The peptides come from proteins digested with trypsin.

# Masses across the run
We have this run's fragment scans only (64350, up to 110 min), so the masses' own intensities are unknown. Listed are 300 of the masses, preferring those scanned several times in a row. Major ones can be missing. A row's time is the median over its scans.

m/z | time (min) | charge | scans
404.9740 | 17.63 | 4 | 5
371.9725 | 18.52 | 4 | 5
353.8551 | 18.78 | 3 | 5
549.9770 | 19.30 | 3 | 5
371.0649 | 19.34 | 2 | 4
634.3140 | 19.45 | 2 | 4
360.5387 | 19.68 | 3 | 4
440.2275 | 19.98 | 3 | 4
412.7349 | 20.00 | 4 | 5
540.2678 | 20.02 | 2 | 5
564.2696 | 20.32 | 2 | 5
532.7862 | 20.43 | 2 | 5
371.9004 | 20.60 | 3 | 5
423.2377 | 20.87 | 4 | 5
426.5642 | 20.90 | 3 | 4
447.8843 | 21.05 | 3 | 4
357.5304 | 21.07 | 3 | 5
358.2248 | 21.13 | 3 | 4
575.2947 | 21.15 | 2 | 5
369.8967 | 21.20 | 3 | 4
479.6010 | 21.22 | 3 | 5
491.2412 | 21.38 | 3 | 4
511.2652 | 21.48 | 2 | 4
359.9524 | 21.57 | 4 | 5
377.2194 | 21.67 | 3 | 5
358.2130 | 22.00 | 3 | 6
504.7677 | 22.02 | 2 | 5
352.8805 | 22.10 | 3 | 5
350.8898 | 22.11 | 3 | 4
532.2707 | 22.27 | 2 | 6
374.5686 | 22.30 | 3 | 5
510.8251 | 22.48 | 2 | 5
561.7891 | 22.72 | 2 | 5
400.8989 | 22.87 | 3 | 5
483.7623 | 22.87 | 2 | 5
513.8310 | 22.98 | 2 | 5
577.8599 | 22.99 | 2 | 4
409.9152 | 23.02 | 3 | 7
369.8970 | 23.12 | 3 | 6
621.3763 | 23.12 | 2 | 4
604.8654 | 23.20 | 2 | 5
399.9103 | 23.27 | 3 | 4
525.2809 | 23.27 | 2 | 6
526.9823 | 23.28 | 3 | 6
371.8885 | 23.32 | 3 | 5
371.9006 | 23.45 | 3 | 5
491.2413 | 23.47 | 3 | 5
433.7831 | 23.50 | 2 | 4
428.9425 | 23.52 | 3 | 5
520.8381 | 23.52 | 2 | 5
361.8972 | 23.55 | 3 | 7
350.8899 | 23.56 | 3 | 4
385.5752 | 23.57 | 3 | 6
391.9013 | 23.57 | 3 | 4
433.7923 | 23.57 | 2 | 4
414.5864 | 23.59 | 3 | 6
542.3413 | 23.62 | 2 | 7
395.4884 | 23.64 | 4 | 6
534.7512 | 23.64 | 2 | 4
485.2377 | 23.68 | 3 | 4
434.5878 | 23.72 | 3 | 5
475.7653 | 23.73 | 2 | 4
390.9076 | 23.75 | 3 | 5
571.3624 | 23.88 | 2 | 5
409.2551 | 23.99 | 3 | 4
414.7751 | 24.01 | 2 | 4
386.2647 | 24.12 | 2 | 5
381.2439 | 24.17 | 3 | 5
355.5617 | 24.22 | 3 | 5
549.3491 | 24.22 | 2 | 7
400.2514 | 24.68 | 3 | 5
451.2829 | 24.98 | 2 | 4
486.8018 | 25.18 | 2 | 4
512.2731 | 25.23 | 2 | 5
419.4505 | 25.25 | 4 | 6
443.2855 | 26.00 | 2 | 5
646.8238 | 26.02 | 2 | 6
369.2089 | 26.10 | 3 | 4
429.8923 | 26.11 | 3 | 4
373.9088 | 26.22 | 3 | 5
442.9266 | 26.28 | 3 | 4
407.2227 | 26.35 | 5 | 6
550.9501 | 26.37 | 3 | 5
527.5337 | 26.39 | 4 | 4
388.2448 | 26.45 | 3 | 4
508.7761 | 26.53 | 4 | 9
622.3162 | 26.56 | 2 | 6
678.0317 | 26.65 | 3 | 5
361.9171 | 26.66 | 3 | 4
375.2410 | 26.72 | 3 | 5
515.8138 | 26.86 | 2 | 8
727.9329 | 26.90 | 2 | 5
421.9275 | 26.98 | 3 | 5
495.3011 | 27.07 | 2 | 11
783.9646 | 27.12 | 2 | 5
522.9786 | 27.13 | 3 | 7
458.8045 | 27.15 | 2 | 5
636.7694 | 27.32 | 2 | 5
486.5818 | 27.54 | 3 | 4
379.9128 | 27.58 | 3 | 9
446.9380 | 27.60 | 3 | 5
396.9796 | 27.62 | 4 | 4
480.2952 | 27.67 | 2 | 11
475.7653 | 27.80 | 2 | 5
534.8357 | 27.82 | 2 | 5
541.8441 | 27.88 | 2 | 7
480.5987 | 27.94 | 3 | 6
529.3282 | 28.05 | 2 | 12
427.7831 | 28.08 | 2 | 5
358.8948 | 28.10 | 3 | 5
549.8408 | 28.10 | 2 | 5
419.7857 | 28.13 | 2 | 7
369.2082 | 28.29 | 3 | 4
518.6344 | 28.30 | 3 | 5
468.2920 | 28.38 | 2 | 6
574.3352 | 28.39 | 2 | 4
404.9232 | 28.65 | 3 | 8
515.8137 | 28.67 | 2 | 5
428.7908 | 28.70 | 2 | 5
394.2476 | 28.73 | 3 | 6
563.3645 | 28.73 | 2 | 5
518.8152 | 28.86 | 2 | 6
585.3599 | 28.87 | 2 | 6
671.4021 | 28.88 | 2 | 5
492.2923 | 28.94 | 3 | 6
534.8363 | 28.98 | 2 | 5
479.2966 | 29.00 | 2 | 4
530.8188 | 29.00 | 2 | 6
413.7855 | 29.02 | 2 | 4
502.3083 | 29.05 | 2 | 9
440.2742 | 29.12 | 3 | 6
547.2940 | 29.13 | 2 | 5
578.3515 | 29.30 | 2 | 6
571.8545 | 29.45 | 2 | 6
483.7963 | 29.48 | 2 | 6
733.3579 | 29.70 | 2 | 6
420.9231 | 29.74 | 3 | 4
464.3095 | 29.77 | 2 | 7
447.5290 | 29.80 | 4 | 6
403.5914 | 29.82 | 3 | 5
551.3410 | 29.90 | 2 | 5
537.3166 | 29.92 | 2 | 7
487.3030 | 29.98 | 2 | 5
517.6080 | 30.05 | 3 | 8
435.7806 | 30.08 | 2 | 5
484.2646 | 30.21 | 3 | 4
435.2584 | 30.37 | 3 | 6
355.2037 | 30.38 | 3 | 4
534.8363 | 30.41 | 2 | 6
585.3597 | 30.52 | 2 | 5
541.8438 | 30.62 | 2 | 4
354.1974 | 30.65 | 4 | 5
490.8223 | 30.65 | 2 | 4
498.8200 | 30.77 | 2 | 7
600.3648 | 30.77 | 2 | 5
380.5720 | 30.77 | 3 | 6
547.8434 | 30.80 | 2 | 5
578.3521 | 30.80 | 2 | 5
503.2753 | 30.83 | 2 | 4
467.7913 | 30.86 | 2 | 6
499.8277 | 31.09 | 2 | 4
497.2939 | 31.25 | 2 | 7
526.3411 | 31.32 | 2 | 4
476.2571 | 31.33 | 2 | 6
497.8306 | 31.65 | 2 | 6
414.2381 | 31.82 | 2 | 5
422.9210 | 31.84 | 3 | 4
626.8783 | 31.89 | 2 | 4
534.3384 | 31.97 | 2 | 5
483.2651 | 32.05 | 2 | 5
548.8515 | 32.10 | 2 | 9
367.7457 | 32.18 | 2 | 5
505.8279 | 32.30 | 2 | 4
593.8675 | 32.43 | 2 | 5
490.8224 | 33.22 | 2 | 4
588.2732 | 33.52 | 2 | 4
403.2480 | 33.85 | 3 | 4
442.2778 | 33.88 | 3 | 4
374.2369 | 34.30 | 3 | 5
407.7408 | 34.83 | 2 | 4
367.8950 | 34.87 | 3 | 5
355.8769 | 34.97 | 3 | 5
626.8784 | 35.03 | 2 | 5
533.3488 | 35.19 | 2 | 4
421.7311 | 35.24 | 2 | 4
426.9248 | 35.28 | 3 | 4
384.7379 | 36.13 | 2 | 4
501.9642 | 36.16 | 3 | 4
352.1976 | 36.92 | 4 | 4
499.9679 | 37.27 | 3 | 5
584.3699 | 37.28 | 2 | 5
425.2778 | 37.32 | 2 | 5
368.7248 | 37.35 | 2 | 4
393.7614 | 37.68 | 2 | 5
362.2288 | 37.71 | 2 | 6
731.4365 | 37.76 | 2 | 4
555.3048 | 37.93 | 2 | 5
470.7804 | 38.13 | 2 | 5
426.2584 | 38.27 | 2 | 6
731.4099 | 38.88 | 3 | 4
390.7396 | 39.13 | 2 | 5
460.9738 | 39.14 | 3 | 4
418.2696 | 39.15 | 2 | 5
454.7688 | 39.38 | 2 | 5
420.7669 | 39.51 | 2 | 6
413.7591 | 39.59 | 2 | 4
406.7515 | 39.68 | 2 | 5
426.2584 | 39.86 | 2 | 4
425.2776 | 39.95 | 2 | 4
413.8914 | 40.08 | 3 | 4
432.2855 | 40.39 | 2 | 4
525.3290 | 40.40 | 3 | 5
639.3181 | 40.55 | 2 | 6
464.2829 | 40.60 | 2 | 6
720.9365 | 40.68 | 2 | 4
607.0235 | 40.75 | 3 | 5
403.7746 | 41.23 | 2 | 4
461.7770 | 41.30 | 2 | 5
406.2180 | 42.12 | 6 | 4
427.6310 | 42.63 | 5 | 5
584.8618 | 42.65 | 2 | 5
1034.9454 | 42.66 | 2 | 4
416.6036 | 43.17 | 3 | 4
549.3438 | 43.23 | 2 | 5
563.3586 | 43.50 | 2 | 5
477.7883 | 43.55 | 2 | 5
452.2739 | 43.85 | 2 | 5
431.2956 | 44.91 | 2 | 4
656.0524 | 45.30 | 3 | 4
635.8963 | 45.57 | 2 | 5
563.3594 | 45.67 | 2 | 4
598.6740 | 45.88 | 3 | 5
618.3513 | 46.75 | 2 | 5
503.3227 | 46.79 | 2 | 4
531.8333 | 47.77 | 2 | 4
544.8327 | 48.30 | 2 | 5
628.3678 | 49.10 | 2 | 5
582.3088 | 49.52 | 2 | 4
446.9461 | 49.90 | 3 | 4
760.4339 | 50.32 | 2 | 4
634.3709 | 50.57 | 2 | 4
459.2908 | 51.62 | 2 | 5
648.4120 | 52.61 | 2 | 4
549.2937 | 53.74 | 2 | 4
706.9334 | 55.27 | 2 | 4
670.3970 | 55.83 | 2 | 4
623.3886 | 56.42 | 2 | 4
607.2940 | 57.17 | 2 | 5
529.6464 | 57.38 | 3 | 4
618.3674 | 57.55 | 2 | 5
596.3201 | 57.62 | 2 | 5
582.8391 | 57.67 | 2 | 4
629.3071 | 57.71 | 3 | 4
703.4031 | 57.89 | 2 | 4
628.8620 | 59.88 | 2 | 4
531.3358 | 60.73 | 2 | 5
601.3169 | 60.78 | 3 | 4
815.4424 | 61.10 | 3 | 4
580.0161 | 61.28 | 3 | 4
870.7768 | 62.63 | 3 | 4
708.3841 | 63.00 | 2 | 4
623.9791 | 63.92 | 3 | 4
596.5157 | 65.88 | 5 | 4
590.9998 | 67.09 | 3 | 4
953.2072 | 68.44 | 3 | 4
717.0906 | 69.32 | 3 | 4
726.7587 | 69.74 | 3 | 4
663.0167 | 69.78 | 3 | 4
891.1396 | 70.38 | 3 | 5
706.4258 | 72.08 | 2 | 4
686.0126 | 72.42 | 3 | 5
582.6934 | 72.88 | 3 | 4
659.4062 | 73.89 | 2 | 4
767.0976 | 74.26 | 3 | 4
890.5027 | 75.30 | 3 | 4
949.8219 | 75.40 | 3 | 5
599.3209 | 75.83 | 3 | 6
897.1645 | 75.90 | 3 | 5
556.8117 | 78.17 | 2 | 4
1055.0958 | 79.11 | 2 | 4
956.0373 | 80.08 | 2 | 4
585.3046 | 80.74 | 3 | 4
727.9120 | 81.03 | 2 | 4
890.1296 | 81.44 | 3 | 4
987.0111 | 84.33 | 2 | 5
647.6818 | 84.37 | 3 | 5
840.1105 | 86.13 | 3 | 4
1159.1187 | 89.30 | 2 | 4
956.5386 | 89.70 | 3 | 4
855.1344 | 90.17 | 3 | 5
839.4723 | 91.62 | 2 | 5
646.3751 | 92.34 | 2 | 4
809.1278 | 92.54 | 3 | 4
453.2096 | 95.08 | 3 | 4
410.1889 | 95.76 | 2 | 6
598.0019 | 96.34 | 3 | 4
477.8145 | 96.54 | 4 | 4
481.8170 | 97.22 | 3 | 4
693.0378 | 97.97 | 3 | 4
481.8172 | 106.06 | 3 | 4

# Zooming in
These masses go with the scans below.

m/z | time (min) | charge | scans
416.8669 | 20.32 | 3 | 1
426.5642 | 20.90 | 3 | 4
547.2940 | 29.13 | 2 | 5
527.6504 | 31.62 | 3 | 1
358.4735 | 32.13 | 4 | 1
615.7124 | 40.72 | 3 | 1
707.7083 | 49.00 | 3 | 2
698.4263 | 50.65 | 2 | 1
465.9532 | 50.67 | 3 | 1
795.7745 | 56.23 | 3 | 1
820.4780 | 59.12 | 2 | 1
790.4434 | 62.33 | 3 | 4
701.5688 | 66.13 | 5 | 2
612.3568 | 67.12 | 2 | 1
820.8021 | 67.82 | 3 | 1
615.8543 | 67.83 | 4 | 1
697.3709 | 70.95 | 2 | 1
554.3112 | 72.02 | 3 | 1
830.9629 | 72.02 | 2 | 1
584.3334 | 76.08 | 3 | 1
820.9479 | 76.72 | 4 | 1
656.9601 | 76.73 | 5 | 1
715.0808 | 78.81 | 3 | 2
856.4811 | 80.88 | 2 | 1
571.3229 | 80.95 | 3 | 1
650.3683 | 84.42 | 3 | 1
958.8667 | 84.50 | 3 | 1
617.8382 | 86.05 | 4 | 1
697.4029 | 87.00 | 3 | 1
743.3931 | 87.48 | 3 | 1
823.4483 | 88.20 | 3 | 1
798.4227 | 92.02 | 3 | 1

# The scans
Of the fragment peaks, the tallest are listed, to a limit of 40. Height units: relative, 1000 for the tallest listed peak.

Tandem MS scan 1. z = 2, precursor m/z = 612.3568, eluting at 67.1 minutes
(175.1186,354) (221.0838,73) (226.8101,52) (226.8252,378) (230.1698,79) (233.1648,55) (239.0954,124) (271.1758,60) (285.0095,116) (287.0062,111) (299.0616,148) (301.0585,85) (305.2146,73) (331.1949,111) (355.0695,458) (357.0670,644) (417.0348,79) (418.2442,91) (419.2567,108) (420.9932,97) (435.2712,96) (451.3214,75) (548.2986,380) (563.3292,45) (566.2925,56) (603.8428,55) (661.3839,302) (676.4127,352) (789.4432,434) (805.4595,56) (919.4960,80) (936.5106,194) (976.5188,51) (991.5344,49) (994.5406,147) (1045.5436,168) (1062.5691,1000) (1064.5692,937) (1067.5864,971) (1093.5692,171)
Peak identities: y1 +R (175.1186), y3 +FL (435.2712), y4 +Q (563.3292), y5 +L (676.4127), y6 +E (805.4595), b1 +[TMTpro]-N (419.2567), b2 +E (548.2986), b3 +L (661.3839), b4 +Q (789.4432), b5 +F (936.5106), y2-17 (271.1758), y3-17 (418.2442), prec-17^2 (603.8428), whole tag (305.2146)
Interpretation: [TMTpro]-NELQFLR
Match confidence: 0.99

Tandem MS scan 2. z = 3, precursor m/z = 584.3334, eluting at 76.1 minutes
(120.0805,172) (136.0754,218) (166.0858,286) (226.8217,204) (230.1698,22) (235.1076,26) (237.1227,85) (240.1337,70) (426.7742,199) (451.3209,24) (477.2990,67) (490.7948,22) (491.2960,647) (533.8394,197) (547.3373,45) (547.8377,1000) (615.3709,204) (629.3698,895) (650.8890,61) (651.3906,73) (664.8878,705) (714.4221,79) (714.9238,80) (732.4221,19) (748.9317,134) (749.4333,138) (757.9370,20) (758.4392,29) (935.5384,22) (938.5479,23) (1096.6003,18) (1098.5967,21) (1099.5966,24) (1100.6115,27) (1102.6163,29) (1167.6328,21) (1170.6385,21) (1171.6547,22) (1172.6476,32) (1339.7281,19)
Peak identities: y1 +F (166.0858), y2 +A (237.1227), b2^2 +[TMTpro]-K[TMTpro]D (426.7742), b3^2 +E (491.2960), b4^2 +I (547.8377), b5^2 +Y (629.3698), b6^2 +A (664.8878), b7^2 +V (714.4221), b8^2 +S (757.9370), b8-18^2 (748.9317), int YA (235.1076), imm F (120.0805), imm Y (136.0754), b7^2 M+1 (714.9238), b8-18^2 M+1 (749.4333), b8^2 M+1 (758.4392)
Interpretation: [TMTpro]-K[TMTpro]DEIYAVSAF
Match confidence: 0.99

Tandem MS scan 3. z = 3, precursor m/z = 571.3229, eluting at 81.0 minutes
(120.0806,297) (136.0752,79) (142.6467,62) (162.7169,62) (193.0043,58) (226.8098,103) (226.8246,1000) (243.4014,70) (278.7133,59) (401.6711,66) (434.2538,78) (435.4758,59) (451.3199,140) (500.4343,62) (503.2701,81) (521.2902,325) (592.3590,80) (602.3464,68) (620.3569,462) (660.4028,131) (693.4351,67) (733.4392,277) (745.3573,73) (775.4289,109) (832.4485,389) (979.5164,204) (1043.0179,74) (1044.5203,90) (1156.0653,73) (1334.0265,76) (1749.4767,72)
Peak identities: y6 (660.4028), y7 +D (775.4289), y8 +G (832.4485), y9 +F (979.5164), b1 +[TMTpro]-E (434.2538), b2 +S (521.2902), b3 +V (620.3569), b4 +L (733.4392), b3-18 (602.3464), a3 (592.3590), imm F (120.0806)
Interpretation: [TMTpro]-ESVLFGDSTLALR
Match confidence: 0.99

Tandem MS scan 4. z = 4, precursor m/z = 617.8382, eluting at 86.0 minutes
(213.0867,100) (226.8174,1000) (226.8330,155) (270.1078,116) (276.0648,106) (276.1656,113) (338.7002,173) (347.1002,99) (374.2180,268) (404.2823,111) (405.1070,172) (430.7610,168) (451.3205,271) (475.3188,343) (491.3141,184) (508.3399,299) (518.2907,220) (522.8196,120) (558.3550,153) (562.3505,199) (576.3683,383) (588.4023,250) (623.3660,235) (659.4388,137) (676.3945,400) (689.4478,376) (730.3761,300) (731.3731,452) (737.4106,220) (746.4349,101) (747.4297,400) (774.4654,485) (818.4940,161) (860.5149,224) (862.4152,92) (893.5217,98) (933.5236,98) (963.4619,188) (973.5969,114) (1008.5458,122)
Peak identities: y1 +K[TMTpro] (451.3205), y2 +G (508.3399), y3 +N[Deamidated] (623.3660), y4 +N (737.4106), b2 +[TMTpro]-SV (491.3141), b3 +A (562.3505), b4 +N (676.3945), b5 +A (747.4297), b6 +I (860.5149), b7 +I (973.5969), int AC[Carbamidomethyl]D (347.1002), int C[Carbamidomethyl]DE (405.1070)
Interpretation: [TMTpro]-SVANAIIAAC[Carbamidomethyl]DEVLNN[Deamidated]GK[TMTpro]
Match confidence: 0.98

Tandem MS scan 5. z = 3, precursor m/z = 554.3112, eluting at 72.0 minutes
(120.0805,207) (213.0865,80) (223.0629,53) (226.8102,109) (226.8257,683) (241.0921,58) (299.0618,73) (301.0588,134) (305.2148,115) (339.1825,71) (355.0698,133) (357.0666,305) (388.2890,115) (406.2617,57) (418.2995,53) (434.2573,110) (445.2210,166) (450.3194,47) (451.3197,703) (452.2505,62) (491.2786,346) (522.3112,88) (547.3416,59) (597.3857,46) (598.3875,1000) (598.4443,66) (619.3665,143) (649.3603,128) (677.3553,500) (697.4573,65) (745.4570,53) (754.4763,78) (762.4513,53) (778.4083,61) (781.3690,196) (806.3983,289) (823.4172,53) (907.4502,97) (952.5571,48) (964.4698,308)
Peak identities: y1 +K[TMTpro] (451.3197), y2 +F (598.3875), y3 +V (697.4573), y4 +G (754.4763), b1 +[TMTpro]-E (434.2573), b2 +G (491.2786), b3 +W (677.3553), b4 +E (806.3983), b5 +T (907.4502), b6 +G (964.4698), a1 (406.2617), a3 (649.3603), a4 (778.4083), imm F (120.0805), whole tag (305.2148)
Interpretation: [TMTpro]-EGWETGVFK[TMTpro]
Match confidence: 0.99

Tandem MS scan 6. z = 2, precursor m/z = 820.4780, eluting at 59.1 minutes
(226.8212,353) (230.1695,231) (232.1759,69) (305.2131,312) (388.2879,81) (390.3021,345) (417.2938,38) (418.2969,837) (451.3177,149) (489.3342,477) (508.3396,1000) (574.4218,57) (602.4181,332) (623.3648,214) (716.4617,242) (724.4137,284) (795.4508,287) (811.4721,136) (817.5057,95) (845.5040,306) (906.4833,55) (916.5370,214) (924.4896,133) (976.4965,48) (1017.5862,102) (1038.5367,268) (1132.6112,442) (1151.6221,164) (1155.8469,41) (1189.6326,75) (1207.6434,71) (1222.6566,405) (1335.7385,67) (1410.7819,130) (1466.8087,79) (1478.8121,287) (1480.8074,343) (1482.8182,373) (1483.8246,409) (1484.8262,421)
Peak identities: y1 +K[TMTpro] (451.3177), y2 +G (508.3396), y3 +D (623.3648), y4 +T (724.4137), y5 +A (795.4508), y6 +E (924.4896), y7 +N (1038.5367), y8 +L (1151.6221), y9 +A (1222.6566), b1 +[TMTpro]-I (418.2969), b2 +A (489.3342), b3 +L (602.4181), b4 +N (716.4617), b5 +E (845.5040), b6 +A (916.5370), b7 +T (1017.5862), b8 +D (1132.6112), b9 +G (1189.6326), y6-18 (906.4833), a1 (390.3021), a3 (574.4218), a5 (817.5057), prec-18^2 (811.4721), whole tag (305.2131)
Interpretation: [TMTpro]-IALNEATDGK[TMTpro]
Match confidence: 0.99

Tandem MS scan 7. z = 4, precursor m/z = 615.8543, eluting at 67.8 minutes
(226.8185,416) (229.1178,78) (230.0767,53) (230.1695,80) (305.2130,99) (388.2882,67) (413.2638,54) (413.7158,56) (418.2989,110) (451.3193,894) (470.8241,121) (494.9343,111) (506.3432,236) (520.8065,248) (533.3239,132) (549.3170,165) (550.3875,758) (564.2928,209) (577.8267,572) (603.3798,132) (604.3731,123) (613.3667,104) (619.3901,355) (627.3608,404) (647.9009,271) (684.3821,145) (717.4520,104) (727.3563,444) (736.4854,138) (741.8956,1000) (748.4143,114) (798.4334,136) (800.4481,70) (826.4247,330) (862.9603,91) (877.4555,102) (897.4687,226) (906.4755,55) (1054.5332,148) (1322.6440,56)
Peak identities: y1 +K[TMTpro] (451.3193), y2 +V (550.3875), y4 +SV (736.4854), b4^2 (520.8065), b5^2 +G (549.3170), b6^2 +G (577.8267), b7^2 +V (627.3608), b8^2 +N (684.3821), b9^2 +D (741.8956), b10^2 +L (798.4334), b11^2 +E (862.9603), b12^2 +S (906.4755), b12-18^2 (897.4687), int DL (229.1178), int ND (230.0767), whole tag (305.2130)
Interpretation: [TMTpro]-GMDK[TMTpro]GGVNDLESVVK[TMTpro]
Match confidence: 0.99

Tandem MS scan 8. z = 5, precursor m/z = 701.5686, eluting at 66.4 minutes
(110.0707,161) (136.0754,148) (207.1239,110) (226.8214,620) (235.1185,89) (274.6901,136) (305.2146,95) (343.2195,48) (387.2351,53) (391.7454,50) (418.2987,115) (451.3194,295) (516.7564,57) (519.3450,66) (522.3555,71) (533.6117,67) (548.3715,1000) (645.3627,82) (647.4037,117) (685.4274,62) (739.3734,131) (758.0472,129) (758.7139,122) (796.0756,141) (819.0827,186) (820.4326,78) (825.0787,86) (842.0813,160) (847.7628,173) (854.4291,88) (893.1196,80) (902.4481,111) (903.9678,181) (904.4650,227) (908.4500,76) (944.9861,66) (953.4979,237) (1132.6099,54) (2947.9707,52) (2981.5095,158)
Peak identities: y1 +K[TMTpro] (451.3194), y2 +P (548.3715), y2^2 (274.6901), y3 +H (685.4274), y3^2 (343.2195), y4^2 +P (391.7454), y9^2 (645.3627), y12^3 +HGN[Deamidated] (533.6117), b1 +[TMTpro]-L (418.2987), b2 +T (519.3450), b3 +Q (647.4037), b7 (1132.6099), b12^2 (903.9678), b13^2 +V (953.4979), b17^3 (758.0472), b13-17^2 (944.9861), int PH-28 (207.1239), int PH (235.1185), imm H (110.0707), imm Y (136.0754), whole tag (305.2146), b12^2 M+1 (904.4650)
Interpretation: [TMTpro]-LTQEQLDNFRQEVHGN[Deamidated]GLSSYPHPK[TMTpro]
Match confidence: 0.40
Alternatives: another sequence or form - 0.60

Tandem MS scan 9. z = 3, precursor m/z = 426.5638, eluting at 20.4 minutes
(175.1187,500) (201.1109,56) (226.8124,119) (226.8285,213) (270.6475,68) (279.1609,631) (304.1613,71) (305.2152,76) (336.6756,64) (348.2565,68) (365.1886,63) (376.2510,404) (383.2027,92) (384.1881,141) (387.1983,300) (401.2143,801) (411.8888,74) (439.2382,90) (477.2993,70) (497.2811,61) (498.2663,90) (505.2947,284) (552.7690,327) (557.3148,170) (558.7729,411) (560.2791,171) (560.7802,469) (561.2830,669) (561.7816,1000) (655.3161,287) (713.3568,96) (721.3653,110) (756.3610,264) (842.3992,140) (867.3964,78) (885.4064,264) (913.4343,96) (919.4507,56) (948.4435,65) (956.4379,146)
Peak identities: y1 +R (175.1187), y2 +E (304.1613), y3 +P (401.2143), y3^2 (201.1109), y4 +R (557.3148), y4^2 (279.1609), y5^2 +D (336.6756), y6^2 +T (387.1983), b1 +[TMTpro]-A (376.2510), b2 +E (505.2947), b4 +TD (721.3653), b5^2 +R (439.2382), y3-18 (383.2027), y3-17 (384.1881), y4-17^2 (270.6475), y5-17 (655.3161), y6-17 (756.3610), y7-17 (885.4064), a1 (348.2565), a2 (477.2993), whole tag (305.2152)
Interpretation: [TMTpro]-AETDRPER
Match confidence: 0.99

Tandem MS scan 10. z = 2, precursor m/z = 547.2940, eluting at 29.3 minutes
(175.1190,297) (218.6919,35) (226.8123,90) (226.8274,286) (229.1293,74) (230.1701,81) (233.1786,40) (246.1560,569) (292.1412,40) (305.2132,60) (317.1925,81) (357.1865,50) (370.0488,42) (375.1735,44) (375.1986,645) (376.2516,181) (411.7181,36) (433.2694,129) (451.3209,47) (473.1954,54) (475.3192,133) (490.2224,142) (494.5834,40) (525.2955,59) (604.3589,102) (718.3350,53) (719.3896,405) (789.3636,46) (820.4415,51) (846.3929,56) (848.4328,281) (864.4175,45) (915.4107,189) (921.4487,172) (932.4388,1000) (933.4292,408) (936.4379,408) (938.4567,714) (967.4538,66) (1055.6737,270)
Peak identities: y1 +R (175.1190), y2 +A (246.1560), y3 +E (375.1986), y4 +D (490.2224), y6 +VE (718.3350), b1 +[TMTpro]-A (376.2516), b2 +V (475.3192), b3 +E (604.3589), b4 +D (719.3896), b5 +E (848.4328), y2-17 (229.1293), y3-18 (357.1865), y4-17 (473.1954), a5 (820.4415), whole tag (305.2132)
Interpretation: [TMTpro]-AVEDEAR
Match confidence: 0.99

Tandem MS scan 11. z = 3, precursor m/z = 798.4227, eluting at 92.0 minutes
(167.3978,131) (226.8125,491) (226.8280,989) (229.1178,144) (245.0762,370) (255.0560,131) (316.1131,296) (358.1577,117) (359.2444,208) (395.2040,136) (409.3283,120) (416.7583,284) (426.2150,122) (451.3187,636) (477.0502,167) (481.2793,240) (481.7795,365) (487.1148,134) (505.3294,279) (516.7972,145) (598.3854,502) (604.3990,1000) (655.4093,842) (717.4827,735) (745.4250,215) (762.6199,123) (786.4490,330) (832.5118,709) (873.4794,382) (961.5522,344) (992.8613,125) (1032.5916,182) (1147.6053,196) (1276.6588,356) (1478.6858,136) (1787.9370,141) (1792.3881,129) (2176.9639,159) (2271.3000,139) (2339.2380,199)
Peak identities: y1 +K[TMTpro] (451.3187), y2 +F (598.3854), y3 +G (655.4093), y4 +M (786.4490), y5 +S (873.4794), b2 +[TMTpro]-TV (505.3294), b3 +V (604.3990), b4 +L (717.4827), b5 +D (832.5118), b6 +E (961.5522), b7 +A (1032.5916), b8 +D (1147.6053), b9 +E (1276.6588), int LD (229.1178), int DE (245.0762), int DEA (316.1131), int LDE (358.1577)
Interpretation: [TMTpro]-TVVLDEADEMLSMGFK[TMTpro]
Match confidence: 0.99

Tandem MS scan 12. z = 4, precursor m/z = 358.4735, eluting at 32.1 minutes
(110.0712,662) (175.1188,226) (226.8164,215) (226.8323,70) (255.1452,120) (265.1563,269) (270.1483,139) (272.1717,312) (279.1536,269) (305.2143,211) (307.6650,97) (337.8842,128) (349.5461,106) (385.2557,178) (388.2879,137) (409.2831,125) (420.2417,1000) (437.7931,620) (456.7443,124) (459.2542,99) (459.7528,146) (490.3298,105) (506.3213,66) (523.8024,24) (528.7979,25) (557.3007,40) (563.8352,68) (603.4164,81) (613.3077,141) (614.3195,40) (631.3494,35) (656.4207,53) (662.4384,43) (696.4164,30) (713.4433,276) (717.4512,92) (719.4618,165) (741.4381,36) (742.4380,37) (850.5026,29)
Peak identities: y1 +R (175.1188), y2 +P (272.1717), y3 +L (385.2557), y4^2 +K[TMTpro] (409.2831), y5^2 +G (437.7931), y6^2 +H (506.3213), y6^3 (337.8842), b1 +[TMTpro]-D (420.2417), b2 +H (557.3007), b2^2 (279.1536), b3 +G (614.3195), b3^2 (307.6650), b4^3 +K[TMTpro] (349.5461), y2-17 (255.1452), b2-18^2 (270.1483), int GK[TMTpro] (490.3298), int GK[TMTpro]L (603.4164), imm H (110.0712), whole tag (305.2143)
Interpretation: [TMTpro]-DHGK[TMTpro]LPR
Match confidence: 0.99

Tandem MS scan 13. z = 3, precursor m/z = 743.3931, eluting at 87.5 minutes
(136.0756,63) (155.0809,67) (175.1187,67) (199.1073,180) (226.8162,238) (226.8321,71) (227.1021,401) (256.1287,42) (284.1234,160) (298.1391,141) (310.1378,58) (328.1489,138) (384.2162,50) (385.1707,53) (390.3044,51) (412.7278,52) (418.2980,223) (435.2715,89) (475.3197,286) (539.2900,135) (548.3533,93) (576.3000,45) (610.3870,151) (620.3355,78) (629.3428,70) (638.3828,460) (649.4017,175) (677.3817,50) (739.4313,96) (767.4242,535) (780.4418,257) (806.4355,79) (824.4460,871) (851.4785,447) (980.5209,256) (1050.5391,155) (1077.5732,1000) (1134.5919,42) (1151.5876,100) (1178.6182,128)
Peak identities: y1 +R (175.1187), y3 +FI (435.2715), y4 +L (548.3533), y5 +T (649.4017), y6 +M (780.4418), y7 +A (851.4785), y8 +E (980.5209), y9 +P (1077.5732), y9^2 (539.2900), y10 +T (1178.6182), b1 +[TMTpro]-L (418.2980), b2 +G (475.3197), b3 +Y (638.3828), b4 +E (767.4242), b5 +G (824.4460), b7 +PE (1050.5391), b8 +T (1151.5876), b5-18 (806.4355), a1 (390.3044), a3 (610.3870), a4 (739.4313), int GP (155.0809), int TP (199.1073), int PE (227.1021), int EGP (284.1234), int PEA (298.1391), int PET-18 (310.1378), int PET (328.1489), int GPET (385.1707), imm Y (136.0756)
Interpretation: [TMTpro]-LGYEGPETPEAMTLFIR
Match confidence: 0.99

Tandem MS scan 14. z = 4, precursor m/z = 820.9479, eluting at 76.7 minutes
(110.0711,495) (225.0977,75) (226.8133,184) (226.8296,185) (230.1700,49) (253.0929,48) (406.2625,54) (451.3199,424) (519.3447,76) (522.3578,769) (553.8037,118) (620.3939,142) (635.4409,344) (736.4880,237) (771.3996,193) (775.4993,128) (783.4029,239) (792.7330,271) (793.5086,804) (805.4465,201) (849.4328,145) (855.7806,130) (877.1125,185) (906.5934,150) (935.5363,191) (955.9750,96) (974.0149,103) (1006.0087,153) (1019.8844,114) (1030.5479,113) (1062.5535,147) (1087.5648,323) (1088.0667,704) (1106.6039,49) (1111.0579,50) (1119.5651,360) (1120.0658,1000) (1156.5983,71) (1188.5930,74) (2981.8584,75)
Peak identities: y1 +K[TMTpro] (451.3199), y2 +A (522.3578), y3 +I (635.4409), y4 +T (736.4880), y5 +G (793.5086), y6 +L (906.5934), b1 +[TMTpro]-T (406.2625), b2 +L (519.3447), b3 +T (620.3939), b6 +ISD (935.5363), b8 +NG (1106.6039), b15^2 (955.9750), b18^2 +VID (1119.5651), y5-18 (775.4993), b18-17^2 (1111.0579), int DH-28 (225.0977), int DH (253.0929), imm H (110.0711)
Interpretation: [TMTpro]-TLTISDNGVGM[Oxidation]TRDEVIDHLGTIAK[TMTpro]
Match confidence: 0.99

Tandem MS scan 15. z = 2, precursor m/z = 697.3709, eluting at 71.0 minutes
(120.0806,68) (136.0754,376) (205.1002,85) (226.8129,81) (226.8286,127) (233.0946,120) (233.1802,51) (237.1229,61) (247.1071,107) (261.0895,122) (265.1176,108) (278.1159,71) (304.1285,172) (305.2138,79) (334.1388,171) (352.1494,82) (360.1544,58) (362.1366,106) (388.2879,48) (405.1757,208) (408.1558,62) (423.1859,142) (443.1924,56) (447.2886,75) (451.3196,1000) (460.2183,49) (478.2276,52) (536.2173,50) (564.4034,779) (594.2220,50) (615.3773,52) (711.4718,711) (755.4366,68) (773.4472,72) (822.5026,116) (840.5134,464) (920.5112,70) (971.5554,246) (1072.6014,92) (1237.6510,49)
Peak identities: y1 +K[TMTpro] (451.3196), y2 +L (564.4034), y3 +F (711.4718), y4 +E (840.5134), y5 +M (971.5554), y6 +T (1072.6014), b4 (423.1859), y4-18 (822.5026), b3-18 (304.1285), b4-18 (405.1757), b5-18 (536.2173), int TM-28 (205.1002), int TM (233.0946), int YT-28 (237.1229), int YT-18 (247.1071), int ME (261.0895), int YT (265.1176), int SYT-18 (334.1388), int SYT (352.1494), int TME (362.1366), int MEF (408.1558), imm F (120.0806), imm Y (136.0754), whole tag (305.2138)
Interpretation: ASYTMEFLK[TMTpro]
Match confidence: 0.99

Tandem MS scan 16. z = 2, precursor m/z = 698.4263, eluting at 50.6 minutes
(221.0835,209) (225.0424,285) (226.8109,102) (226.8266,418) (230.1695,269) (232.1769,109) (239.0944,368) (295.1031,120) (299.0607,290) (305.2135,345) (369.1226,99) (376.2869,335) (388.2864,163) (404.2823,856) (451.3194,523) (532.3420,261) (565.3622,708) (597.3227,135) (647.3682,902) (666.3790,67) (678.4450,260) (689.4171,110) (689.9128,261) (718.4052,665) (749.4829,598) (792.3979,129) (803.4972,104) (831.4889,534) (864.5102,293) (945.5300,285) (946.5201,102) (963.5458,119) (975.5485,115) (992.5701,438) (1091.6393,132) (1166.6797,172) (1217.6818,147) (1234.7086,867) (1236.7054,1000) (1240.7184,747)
Peak identities: y1 +K[TMTpro] (451.3194), y2 +N (565.3622), y3 +I (678.4450), y4 +A (749.4829), y5 +D (864.5102), y6 +Q (992.5701), b1 +[TMTpro]-V (404.2823), b2 +Q (532.3420), b3 +D (647.3682), b4 +A (718.4052), b5 +I (831.4889), b6 +N (945.5300), y6-17 (975.5485), a1 (376.2869), a5 (803.4972), prec-18^2 (689.4171), prec-17^2 (689.9128), whole tag (305.2135)
Interpretation: [TMTpro]-VQDAINK[TMTpro]
Match confidence: 0.99

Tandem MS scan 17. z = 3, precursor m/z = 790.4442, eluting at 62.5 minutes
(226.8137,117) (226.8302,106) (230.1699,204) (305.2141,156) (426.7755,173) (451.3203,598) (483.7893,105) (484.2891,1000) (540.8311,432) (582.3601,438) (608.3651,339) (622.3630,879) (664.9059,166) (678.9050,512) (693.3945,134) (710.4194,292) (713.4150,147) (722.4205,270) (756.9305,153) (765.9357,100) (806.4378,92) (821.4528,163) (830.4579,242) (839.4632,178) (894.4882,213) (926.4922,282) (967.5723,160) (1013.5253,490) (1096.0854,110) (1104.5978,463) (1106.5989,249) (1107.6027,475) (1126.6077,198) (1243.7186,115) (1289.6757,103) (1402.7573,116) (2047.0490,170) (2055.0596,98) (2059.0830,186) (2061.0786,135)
Peak identities: y1 +K[TMTpro] (451.3203), y2 +M (582.3601), y3 +Q (710.4194), y4 +E (839.4632), y5 +S (926.4922), y6 +S (1013.5253), y7 +L (1126.6077), y8 +Y (1289.6757), y9 +L (1402.7573), b2^2 +[TMTpro]-K[TMTpro]D (426.7755), b3 +D (967.5723), b3^2 (484.2891), b4^2 +L (540.8311), b5 +Y (1243.7186), b5^2 (622.3630), b6^2 +L (678.9050), b7^2 +S (722.4205), b8^2 +S (765.9357), b9^2 +E (830.4579), b10^2 +Q (894.4882), y3-17 (693.3945), y4-18 (821.4528), b7-18^2 (713.4150), b8-18^2 (756.9305), whole tag (305.2141)
Interpretation: [TMTpro]-K[TMTpro]DDLYLSSEQMK[TMTpro]
Match confidence: 0.99

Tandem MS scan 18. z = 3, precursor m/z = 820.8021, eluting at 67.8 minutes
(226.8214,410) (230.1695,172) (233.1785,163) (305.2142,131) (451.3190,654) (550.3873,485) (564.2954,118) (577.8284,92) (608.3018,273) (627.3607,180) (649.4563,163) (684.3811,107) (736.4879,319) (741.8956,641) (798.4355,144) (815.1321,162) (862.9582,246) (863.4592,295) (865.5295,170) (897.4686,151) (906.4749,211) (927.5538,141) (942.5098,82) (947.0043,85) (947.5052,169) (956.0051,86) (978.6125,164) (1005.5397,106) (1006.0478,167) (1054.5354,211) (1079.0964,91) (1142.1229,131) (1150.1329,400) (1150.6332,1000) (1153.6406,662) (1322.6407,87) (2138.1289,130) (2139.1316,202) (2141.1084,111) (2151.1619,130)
Same neutral mass as scan 7, at another charge and at about the same time. Recurring here: that scan's b8^2, b9^2, b10^2, b11^2, b12^2, y1, y2 and y4.
Peak identities: y1 +K[TMTpro] (451.3190), y2 +V (550.3873), y3 +V (649.4563), y4 +S (736.4879), y5 +E (865.5295), y6 +L (978.6125), b3 +[TMTpro]-GMD (608.3018), b6^2 +K[TMTpro]GG (577.8284), b7^2 +V (627.3607), b8^2 +N (684.3811), b9^2 +D (741.8956), b10^2 +L (798.4355), b11^2 +E (862.9582), b12^2 +S (906.4749), b13^2 +V (956.0051), b14^2 +V (1005.5397), b12-18^2 (897.4686), b13-18^2 (947.0043), prec-17^3 (815.1321), whole tag (305.2142), b11^2 M+1 (863.4592), b13-18^2 M+1 (947.5052), b14^2 M+1 (1006.0478)
Interpretation: [TMTpro]-GMDK[TMTpro]GGVNDLESVVK[TMTpro]
Match confidence: 0.99

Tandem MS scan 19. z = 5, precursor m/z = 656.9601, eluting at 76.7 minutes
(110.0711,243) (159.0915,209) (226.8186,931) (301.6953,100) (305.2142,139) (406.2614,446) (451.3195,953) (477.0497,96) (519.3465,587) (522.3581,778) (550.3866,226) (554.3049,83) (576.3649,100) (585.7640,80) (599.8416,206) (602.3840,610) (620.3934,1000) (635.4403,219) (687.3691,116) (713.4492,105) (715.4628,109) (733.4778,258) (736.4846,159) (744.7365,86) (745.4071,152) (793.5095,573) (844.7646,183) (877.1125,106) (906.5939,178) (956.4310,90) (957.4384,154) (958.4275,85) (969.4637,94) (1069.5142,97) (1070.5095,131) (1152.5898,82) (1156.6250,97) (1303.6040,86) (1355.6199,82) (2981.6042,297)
The same neutral mass as scan 14, at another charge and at about the same time. The peaks in common include that scan's b2, b3, y1, y2, y3, y4, y5 and y6.
Peak identities: y1 +K[TMTpro] (451.3195), y2 +A (522.3581), y3 +I (635.4403), y4 +T (736.4846), y5 +G (793.5095), y6 +L (906.5939), y18^3 (744.7365), b1 +[TMTpro]-T (406.2614), b2 +L (519.3465), b3 +T (620.3934), b4 +I (733.4778), b3-18 (602.3840), b4-18 (715.4628), imm H (110.0711), whole tag (305.2142)
Interpretation: [TMTpro]-TLTISDNGVGM[Oxidation]TRDEVIDHLGTIAK[TMTpro]
Match confidence: 0.90

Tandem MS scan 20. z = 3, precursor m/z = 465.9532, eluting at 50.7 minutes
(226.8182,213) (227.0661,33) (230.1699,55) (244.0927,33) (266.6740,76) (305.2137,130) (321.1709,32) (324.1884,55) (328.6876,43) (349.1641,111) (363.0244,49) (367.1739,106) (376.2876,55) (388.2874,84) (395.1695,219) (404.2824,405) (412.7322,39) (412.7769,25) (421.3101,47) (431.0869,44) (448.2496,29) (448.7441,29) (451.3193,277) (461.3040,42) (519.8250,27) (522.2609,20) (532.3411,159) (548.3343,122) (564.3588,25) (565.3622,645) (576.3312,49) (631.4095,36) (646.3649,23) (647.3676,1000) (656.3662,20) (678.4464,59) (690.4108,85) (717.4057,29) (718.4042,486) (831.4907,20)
Same neutral mass as scan 16, at another charge and at about the same time. Shared peaks include scan 16's b1, b2, b3, b4, b5, y1, y2 and y3.
Peak identities: y1 +K[TMTpro] (451.3193), y2 +N (565.3622), y3 +I (678.4464), b1 +[TMTpro]-V (404.2824), b2 +Q (532.3411), b3 +D (647.3676), b4 +A (718.4042), b5 +I (831.4907), y2-17 (548.3343), a1 (376.2876), a4 (690.4108), int QD (244.0927), whole tag (305.2137)
Interpretation: [TMTpro]-VQDAINK[TMTpro]
Match confidence: 0.99

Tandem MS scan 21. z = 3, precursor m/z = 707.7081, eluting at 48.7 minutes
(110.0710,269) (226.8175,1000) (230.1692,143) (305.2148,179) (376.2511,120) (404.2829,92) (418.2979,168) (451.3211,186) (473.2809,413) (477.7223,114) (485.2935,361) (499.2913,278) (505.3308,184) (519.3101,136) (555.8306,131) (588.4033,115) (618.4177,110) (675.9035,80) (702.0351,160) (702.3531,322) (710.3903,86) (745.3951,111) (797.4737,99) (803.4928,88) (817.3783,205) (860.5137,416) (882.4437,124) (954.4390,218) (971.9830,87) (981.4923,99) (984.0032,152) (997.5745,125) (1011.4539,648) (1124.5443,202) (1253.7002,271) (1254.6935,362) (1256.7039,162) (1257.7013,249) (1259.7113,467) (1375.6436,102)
Peak identities: y5 (473.2809), y7 +NN[Deamidated] (702.3531), y8 +D (817.3783), y9 +H (954.4390), y9^2 (477.7223), y10 +G (1011.4539), y11 +L (1124.5443), y14 +GGH (1375.6436), b1 +[TMTpro]-L (418.2979), b2 +S (505.3308), b3 +I (618.4177), b5 +QG (803.4928), b6 +G (860.5137), b7 +H (997.5745), b7^2 (499.2913), b8^2 +L (555.8306), b11^2 +GHD (710.3903), prec-17^3 (702.0351), imm H (110.0710), whole tag (305.2148)
Interpretation: [TMTpro]-LSIQGGHLGHDNN[Deamidated]GGIAR
Match confidence: 0.98

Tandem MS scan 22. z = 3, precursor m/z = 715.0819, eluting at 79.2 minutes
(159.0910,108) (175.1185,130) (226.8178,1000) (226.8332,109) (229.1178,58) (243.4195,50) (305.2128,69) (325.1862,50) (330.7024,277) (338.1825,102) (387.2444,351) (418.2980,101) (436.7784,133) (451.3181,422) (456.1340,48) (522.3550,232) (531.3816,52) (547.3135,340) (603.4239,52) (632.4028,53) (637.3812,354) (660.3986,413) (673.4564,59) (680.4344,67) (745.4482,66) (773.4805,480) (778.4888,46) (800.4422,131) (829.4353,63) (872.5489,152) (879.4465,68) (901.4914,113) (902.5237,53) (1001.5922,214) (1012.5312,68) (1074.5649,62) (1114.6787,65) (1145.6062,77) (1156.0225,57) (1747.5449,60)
Peak identities: y1 +K[TMTpro] (451.3181), y2 +A (522.3550), y3 +N[Deamidated] (637.3812), y4 +Y (800.4422), y5 +T (901.4914), b2 +[TMTpro]-NQ (547.3135), b3 +I (660.3986), b4 +L (773.4805), b5 +V (872.5489), b6 +E (1001.5922), b7 +L (1114.6787), y6-17 (1012.5312), a3 (632.4028), int VE (229.1178), whole tag (305.2128)
Interpretation: [TMTpro]-NQILVELQTYN[Deamidated]AK[TMTpro]
Match confidence: 0.99

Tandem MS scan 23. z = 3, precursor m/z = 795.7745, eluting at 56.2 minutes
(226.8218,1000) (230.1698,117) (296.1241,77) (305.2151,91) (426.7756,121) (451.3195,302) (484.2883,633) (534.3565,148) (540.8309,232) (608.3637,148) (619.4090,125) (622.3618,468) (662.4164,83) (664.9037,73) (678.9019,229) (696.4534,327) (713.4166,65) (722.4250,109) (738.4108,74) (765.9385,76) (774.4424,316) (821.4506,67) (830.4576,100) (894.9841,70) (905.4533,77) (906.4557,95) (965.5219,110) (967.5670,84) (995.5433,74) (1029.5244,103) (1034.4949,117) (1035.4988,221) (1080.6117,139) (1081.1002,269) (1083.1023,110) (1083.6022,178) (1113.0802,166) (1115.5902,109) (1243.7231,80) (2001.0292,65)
Compared with scan 17, the neutral mass is about 15.99 Da heavier. Recurring here: that scan's b4^2, b5, b5^2, b6^2, b7^2, b8^2, b9^2 and y1. Moved by the same mass: that scan's y6 to 1029.5244.
Peak identities: y1 +K[TMTpro] (451.3195), y6 (1029.5244), b2^2 +[TMTpro]-K[TMTpro]D (426.7756), b3 +D (967.5670), b3^2 (484.2883), b4^2 +L (540.8309), b5 +Y (1243.7231), b5^2 (622.3618), b6^2 +L (678.9019), b7^2 +S (722.4250), b8^2 +S (765.9385), b9^2 +E (830.4576), y2-64 (534.3565), y3-64 (662.4164), y6-64 (965.5219), b7-18^2 (713.4166), b9-18^2 (821.4506), prec-64^3 (774.4424), whole tag (305.2151)
Interpretation: [TMTpro]-K[TMTpro]DDLYLSSEQM[Oxidation]K[TMTpro]
Match confidence: 0.99

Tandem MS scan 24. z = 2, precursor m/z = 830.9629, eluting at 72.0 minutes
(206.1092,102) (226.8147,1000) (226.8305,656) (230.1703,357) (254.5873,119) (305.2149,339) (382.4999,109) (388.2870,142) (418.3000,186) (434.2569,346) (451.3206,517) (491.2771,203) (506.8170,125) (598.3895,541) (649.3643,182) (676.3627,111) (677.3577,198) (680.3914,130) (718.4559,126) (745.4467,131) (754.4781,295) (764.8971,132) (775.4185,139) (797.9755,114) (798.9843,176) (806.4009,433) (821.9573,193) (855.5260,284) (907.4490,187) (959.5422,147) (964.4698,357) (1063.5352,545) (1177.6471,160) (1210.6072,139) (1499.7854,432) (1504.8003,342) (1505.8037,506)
The same neutral mass as scan 5, at another charge and at about the same time. The peaks in common include scan 5's b2, b3, b4, b5, b6, y1, y2 and y4.
Peak identities: y1 +K[TMTpro] (451.3206), y2 +F (598.3895), y4 +GV (754.4781), y5 +T (855.5260), b1 +[TMTpro]-E (434.2569), b2 +G (491.2771), b3 +W (677.3577), b4 +E (806.4009), b5 +T (907.4490), b6 +G (964.4698), b7 +V (1063.5352), b8 +F (1210.6072), a3 (649.3643), prec-18^2 (821.9573), whole tag (305.2149)
Interpretation: [TMTpro]-EGWETGVFK[TMTpro]
Match confidence: 0.99

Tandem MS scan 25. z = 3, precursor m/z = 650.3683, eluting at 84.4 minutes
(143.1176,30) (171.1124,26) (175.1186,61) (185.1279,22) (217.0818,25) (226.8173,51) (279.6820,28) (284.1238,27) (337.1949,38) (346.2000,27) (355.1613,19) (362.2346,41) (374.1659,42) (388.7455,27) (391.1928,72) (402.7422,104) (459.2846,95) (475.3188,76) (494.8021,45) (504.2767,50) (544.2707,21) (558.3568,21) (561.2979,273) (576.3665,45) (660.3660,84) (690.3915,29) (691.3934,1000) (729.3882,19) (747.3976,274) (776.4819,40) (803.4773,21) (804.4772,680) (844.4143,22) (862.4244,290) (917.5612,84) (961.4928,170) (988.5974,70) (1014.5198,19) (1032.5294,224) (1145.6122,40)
Peak identities: y1 +R (175.1186), y3 +SE (391.1928), y4 +L (504.2767), y5 +G (561.2979), y6 +V (660.3660), y7 +S (747.3976), y8 +D (862.4244), y9 +V (961.4928), y10 +A (1032.5294), y11 +I (1145.6122), b1 +[TMTpro]-G (362.2346), b2 +L (475.3188), b3 +T (576.3665), b4 +D (691.3934), b5 +I (804.4772), b6 +I (917.5612), b7 +A (988.5974), y3-17 (374.1659), y5-17 (544.2707), y7-18 (729.3882), y8-18 (844.4143), y10-18 (1014.5198), b3-18 (558.3568), a5 (776.4819), int AV-28 (143.1176), int AV (171.1124), int IA (185.1279), int TD (217.0818)
Interpretation: [TMTpro]-GLTDIIAVDSVGLSER
Match confidence: 0.99

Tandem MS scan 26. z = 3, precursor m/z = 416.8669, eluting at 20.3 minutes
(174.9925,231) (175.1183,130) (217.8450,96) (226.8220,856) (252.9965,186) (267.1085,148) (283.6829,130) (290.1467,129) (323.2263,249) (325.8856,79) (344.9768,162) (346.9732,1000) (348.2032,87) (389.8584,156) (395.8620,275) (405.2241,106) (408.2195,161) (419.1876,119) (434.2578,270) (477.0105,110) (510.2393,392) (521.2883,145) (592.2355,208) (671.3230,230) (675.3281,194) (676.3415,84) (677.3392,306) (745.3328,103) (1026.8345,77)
Peak identities: no assignments
Interpretation: unassigned

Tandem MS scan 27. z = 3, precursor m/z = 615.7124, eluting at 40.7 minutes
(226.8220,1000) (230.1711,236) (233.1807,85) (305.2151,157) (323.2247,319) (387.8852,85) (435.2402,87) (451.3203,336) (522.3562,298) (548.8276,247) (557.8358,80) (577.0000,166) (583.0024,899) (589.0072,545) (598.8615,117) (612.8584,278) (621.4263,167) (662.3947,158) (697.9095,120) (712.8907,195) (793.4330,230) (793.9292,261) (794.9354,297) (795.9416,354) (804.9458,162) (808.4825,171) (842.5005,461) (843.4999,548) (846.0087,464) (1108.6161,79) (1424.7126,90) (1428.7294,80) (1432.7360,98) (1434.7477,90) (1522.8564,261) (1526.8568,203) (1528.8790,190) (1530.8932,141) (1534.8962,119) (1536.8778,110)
Peak identities: y1 +K[TMTpro] (451.3203), y2 +A (522.3562), y3 +V (621.4263), y7 (1108.6161), b4^2 (548.8276), b5^2 +Q (612.8584), b6^2 +V (662.3947), b7^2 +A (697.9095), whole tag (305.2151)
Interpretation: [TMTpro]-K[TMTpro]TEEQVAK[TMTpro]
Match confidence: 0.99

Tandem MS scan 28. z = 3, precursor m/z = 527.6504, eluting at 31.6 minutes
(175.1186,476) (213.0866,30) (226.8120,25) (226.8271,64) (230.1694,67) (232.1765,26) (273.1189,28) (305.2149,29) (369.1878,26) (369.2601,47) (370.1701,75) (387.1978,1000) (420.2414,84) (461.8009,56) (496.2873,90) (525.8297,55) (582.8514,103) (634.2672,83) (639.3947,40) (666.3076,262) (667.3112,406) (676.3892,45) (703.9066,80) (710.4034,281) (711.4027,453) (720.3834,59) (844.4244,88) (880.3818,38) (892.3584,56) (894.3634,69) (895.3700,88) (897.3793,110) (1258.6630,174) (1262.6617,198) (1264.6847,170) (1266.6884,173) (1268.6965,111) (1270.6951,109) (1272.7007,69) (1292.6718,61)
Peak identities: y1 +R (175.1186), y7 (844.4244), b1^2 +[TMTpro]-K[TMTpro] (369.2601), b3^2 +GQ (461.8009), b4^2 +Q (525.8297), b5^2 +N (582.8514), b6^2 +L (639.3947), whole tag (305.2149)
Interpretation: [TMTpro]-K[TMTpro]GQQNLER
Match confidence: 0.99

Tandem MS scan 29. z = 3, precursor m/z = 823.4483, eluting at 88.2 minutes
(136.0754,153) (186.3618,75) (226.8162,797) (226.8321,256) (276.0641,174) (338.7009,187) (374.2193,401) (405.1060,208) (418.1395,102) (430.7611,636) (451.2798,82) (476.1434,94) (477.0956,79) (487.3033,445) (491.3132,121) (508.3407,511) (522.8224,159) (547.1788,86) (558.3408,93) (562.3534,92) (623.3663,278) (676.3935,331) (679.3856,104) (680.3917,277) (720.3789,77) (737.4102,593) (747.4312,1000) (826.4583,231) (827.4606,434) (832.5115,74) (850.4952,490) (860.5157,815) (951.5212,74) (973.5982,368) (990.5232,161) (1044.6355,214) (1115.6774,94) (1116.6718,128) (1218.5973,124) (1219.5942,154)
Same neutral mass as scan 4, in a different charge state, but 2 min later. Shared peaks include scan 4's b3, b4, b5, b6, b7, y2, y3 and y4.
Peak identities: y2 +GK[TMTpro] (508.3407), y3 +N[Deamidated] (623.3663), y4 +N (737.4102), y5 +L (850.4952), b2 +[TMTpro]-SV (491.3132), b3 +A (562.3534), b4 +N (676.3935), b5 +A (747.4312), b6 +I (860.5157), b7 +I (973.5982), b8 +A (1044.6355), b9 +A (1115.6774), y4-17 (720.3789), int C[Carbamidomethyl]D (276.0641), int C[Carbamidomethyl]DE (405.1060), int AAC[Carbamidomethyl]D (418.1395), int AC[Carbamidomethyl]DE (476.1434), b9 M+1 (1116.6718)
Interpretation: [TMTpro]-SVANAIIAAC[Carbamidomethyl]DEVLNN[Deamidated]GK[TMTpro]
Match confidence: 0.99

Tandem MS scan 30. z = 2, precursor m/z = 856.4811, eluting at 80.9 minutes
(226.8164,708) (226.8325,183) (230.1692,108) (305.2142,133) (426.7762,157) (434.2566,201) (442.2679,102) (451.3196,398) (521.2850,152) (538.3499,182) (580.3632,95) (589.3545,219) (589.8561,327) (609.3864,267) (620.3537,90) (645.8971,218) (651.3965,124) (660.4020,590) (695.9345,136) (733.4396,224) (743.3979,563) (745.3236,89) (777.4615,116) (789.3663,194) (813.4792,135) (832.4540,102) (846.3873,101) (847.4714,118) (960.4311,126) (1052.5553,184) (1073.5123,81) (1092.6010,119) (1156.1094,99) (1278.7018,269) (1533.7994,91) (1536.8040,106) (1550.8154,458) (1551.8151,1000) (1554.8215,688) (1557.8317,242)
The same neutral mass as scan 3, in a different charge state and at about the same time. Recurring here: that scan's b1, b2, b3, b4, y6 and y8.
Peak identities: y6 (660.4020), y8 +GD (832.4540), y10 +LF (1092.6010), y12 +SV (1278.7018), b1 +[TMTpro]-E (434.2566), b2 +S (521.2850), b3 +V (620.3537), b4 +L (733.4396), b7 +FGD (1052.5553), prec-18^2 (847.4714), whole tag (305.2142)
Interpretation: [TMTpro]-ESVLFGDSTLALR
Match confidence: 0.99

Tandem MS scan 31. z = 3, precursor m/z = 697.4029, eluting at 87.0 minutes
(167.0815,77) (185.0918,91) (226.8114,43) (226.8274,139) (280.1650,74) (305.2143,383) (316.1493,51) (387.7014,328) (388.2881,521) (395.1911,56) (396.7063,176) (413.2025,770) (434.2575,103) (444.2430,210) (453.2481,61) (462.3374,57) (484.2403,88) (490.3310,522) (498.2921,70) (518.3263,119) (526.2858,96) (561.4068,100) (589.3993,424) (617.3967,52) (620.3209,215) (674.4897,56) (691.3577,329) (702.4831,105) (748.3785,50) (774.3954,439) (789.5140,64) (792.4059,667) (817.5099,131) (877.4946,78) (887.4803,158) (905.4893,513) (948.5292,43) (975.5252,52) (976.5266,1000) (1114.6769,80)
Peak identities: no assignments
Interpretation: not identified

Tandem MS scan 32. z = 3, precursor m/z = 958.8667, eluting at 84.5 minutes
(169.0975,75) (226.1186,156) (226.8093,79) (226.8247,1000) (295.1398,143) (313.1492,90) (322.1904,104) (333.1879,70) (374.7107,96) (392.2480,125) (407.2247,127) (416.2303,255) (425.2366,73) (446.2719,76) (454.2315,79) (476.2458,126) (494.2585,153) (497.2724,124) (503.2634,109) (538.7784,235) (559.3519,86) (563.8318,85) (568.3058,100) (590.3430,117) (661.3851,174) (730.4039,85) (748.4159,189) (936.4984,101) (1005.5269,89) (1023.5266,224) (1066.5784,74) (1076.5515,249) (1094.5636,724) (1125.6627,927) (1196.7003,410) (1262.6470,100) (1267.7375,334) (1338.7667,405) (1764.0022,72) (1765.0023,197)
Peak identities: no assignments
Interpretation: unassigned

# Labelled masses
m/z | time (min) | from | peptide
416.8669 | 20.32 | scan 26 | unknown
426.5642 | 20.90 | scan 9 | [TMTpro]-AETDRPER
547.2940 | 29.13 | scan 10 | [TMTpro]-AVEDEAR
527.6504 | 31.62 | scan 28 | [TMTpro]-K[TMTpro]GQQNLER
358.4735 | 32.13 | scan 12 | [TMTpro]-DHGK[TMTpro]LPR
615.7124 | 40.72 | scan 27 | [TMTpro]-K[TMTpro]TEEQVAK[TMTpro]
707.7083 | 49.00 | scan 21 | [TMTpro]-LSIQGGHLGHDNN[Deamidated]GGIAR
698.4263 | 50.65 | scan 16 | [TMTpro]-VQDAINK[TMTpro]
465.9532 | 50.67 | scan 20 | [TMTpro]-VQDAINK[TMTpro]
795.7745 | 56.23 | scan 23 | [TMTpro]-K[TMTpro]DDLYLSSEQM[Oxidation]K[TMTpro]
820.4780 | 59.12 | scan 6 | [TMTpro]-IALNEATDGK[TMTpro]
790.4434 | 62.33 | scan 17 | [TMTpro]-K[TMTpro]DDLYLSSEQMK[TMTpro]
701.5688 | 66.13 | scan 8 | [TMTpro]-LTQEQLDNFRQEVHGN[Deamidated]GLSSYPHPK[TMTpro] (only a guess)
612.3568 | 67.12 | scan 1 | [TMTpro]-NELQFLR
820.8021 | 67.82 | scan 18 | [TMTpro]-GMDK[TMTpro]GGVNDLESVVK[TMTpro]
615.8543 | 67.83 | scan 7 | [TMTpro]-GMDK[TMTpro]GGVNDLESVVK[TMTpro]
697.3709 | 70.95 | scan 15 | ASYTMEFLK[TMTpro]
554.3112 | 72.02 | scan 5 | [TMTpro]-EGWETGVFK[TMTpro]
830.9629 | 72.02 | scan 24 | [TMTpro]-EGWETGVFK[TMTpro]
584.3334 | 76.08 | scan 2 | [TMTpro]-K[TMTpro]DEIYAVSAF
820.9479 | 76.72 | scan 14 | [TMTpro]-TLTISDNGVGM[Oxidation]TRDEVIDHLGTIAK[TMTpro]
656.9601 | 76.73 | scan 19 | [TMTpro]-TLTISDNGVGM[Oxidation]TRDEVIDHLGTIAK[TMTpro]
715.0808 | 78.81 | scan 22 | [TMTpro]-NQILVELQTYN[Deamidated]AK[TMTpro]
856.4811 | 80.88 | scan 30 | [TMTpro]-ESVLFGDSTLALR
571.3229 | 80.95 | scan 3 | [TMTpro]-ESVLFGDSTLALR
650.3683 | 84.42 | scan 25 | [TMTpro]-GLTDIIAVDSVGLSER
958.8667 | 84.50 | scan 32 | unknown
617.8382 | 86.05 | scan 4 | [TMTpro]-SVANAIIAAC[Carbamidomethyl]DEVLNN[Deamidated]GK[TMTpro]
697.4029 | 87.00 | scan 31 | unknown
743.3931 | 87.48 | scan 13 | [TMTpro]-LGYEGPETPEAMTLFIR
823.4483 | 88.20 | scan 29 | [TMTpro]-SVANAIIAAC[Carbamidomethyl]DEVLNN[Deamidated]GK[TMTpro]
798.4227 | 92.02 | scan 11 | [TMTpro]-TVVLDEADEMLSMGFK[TMTpro]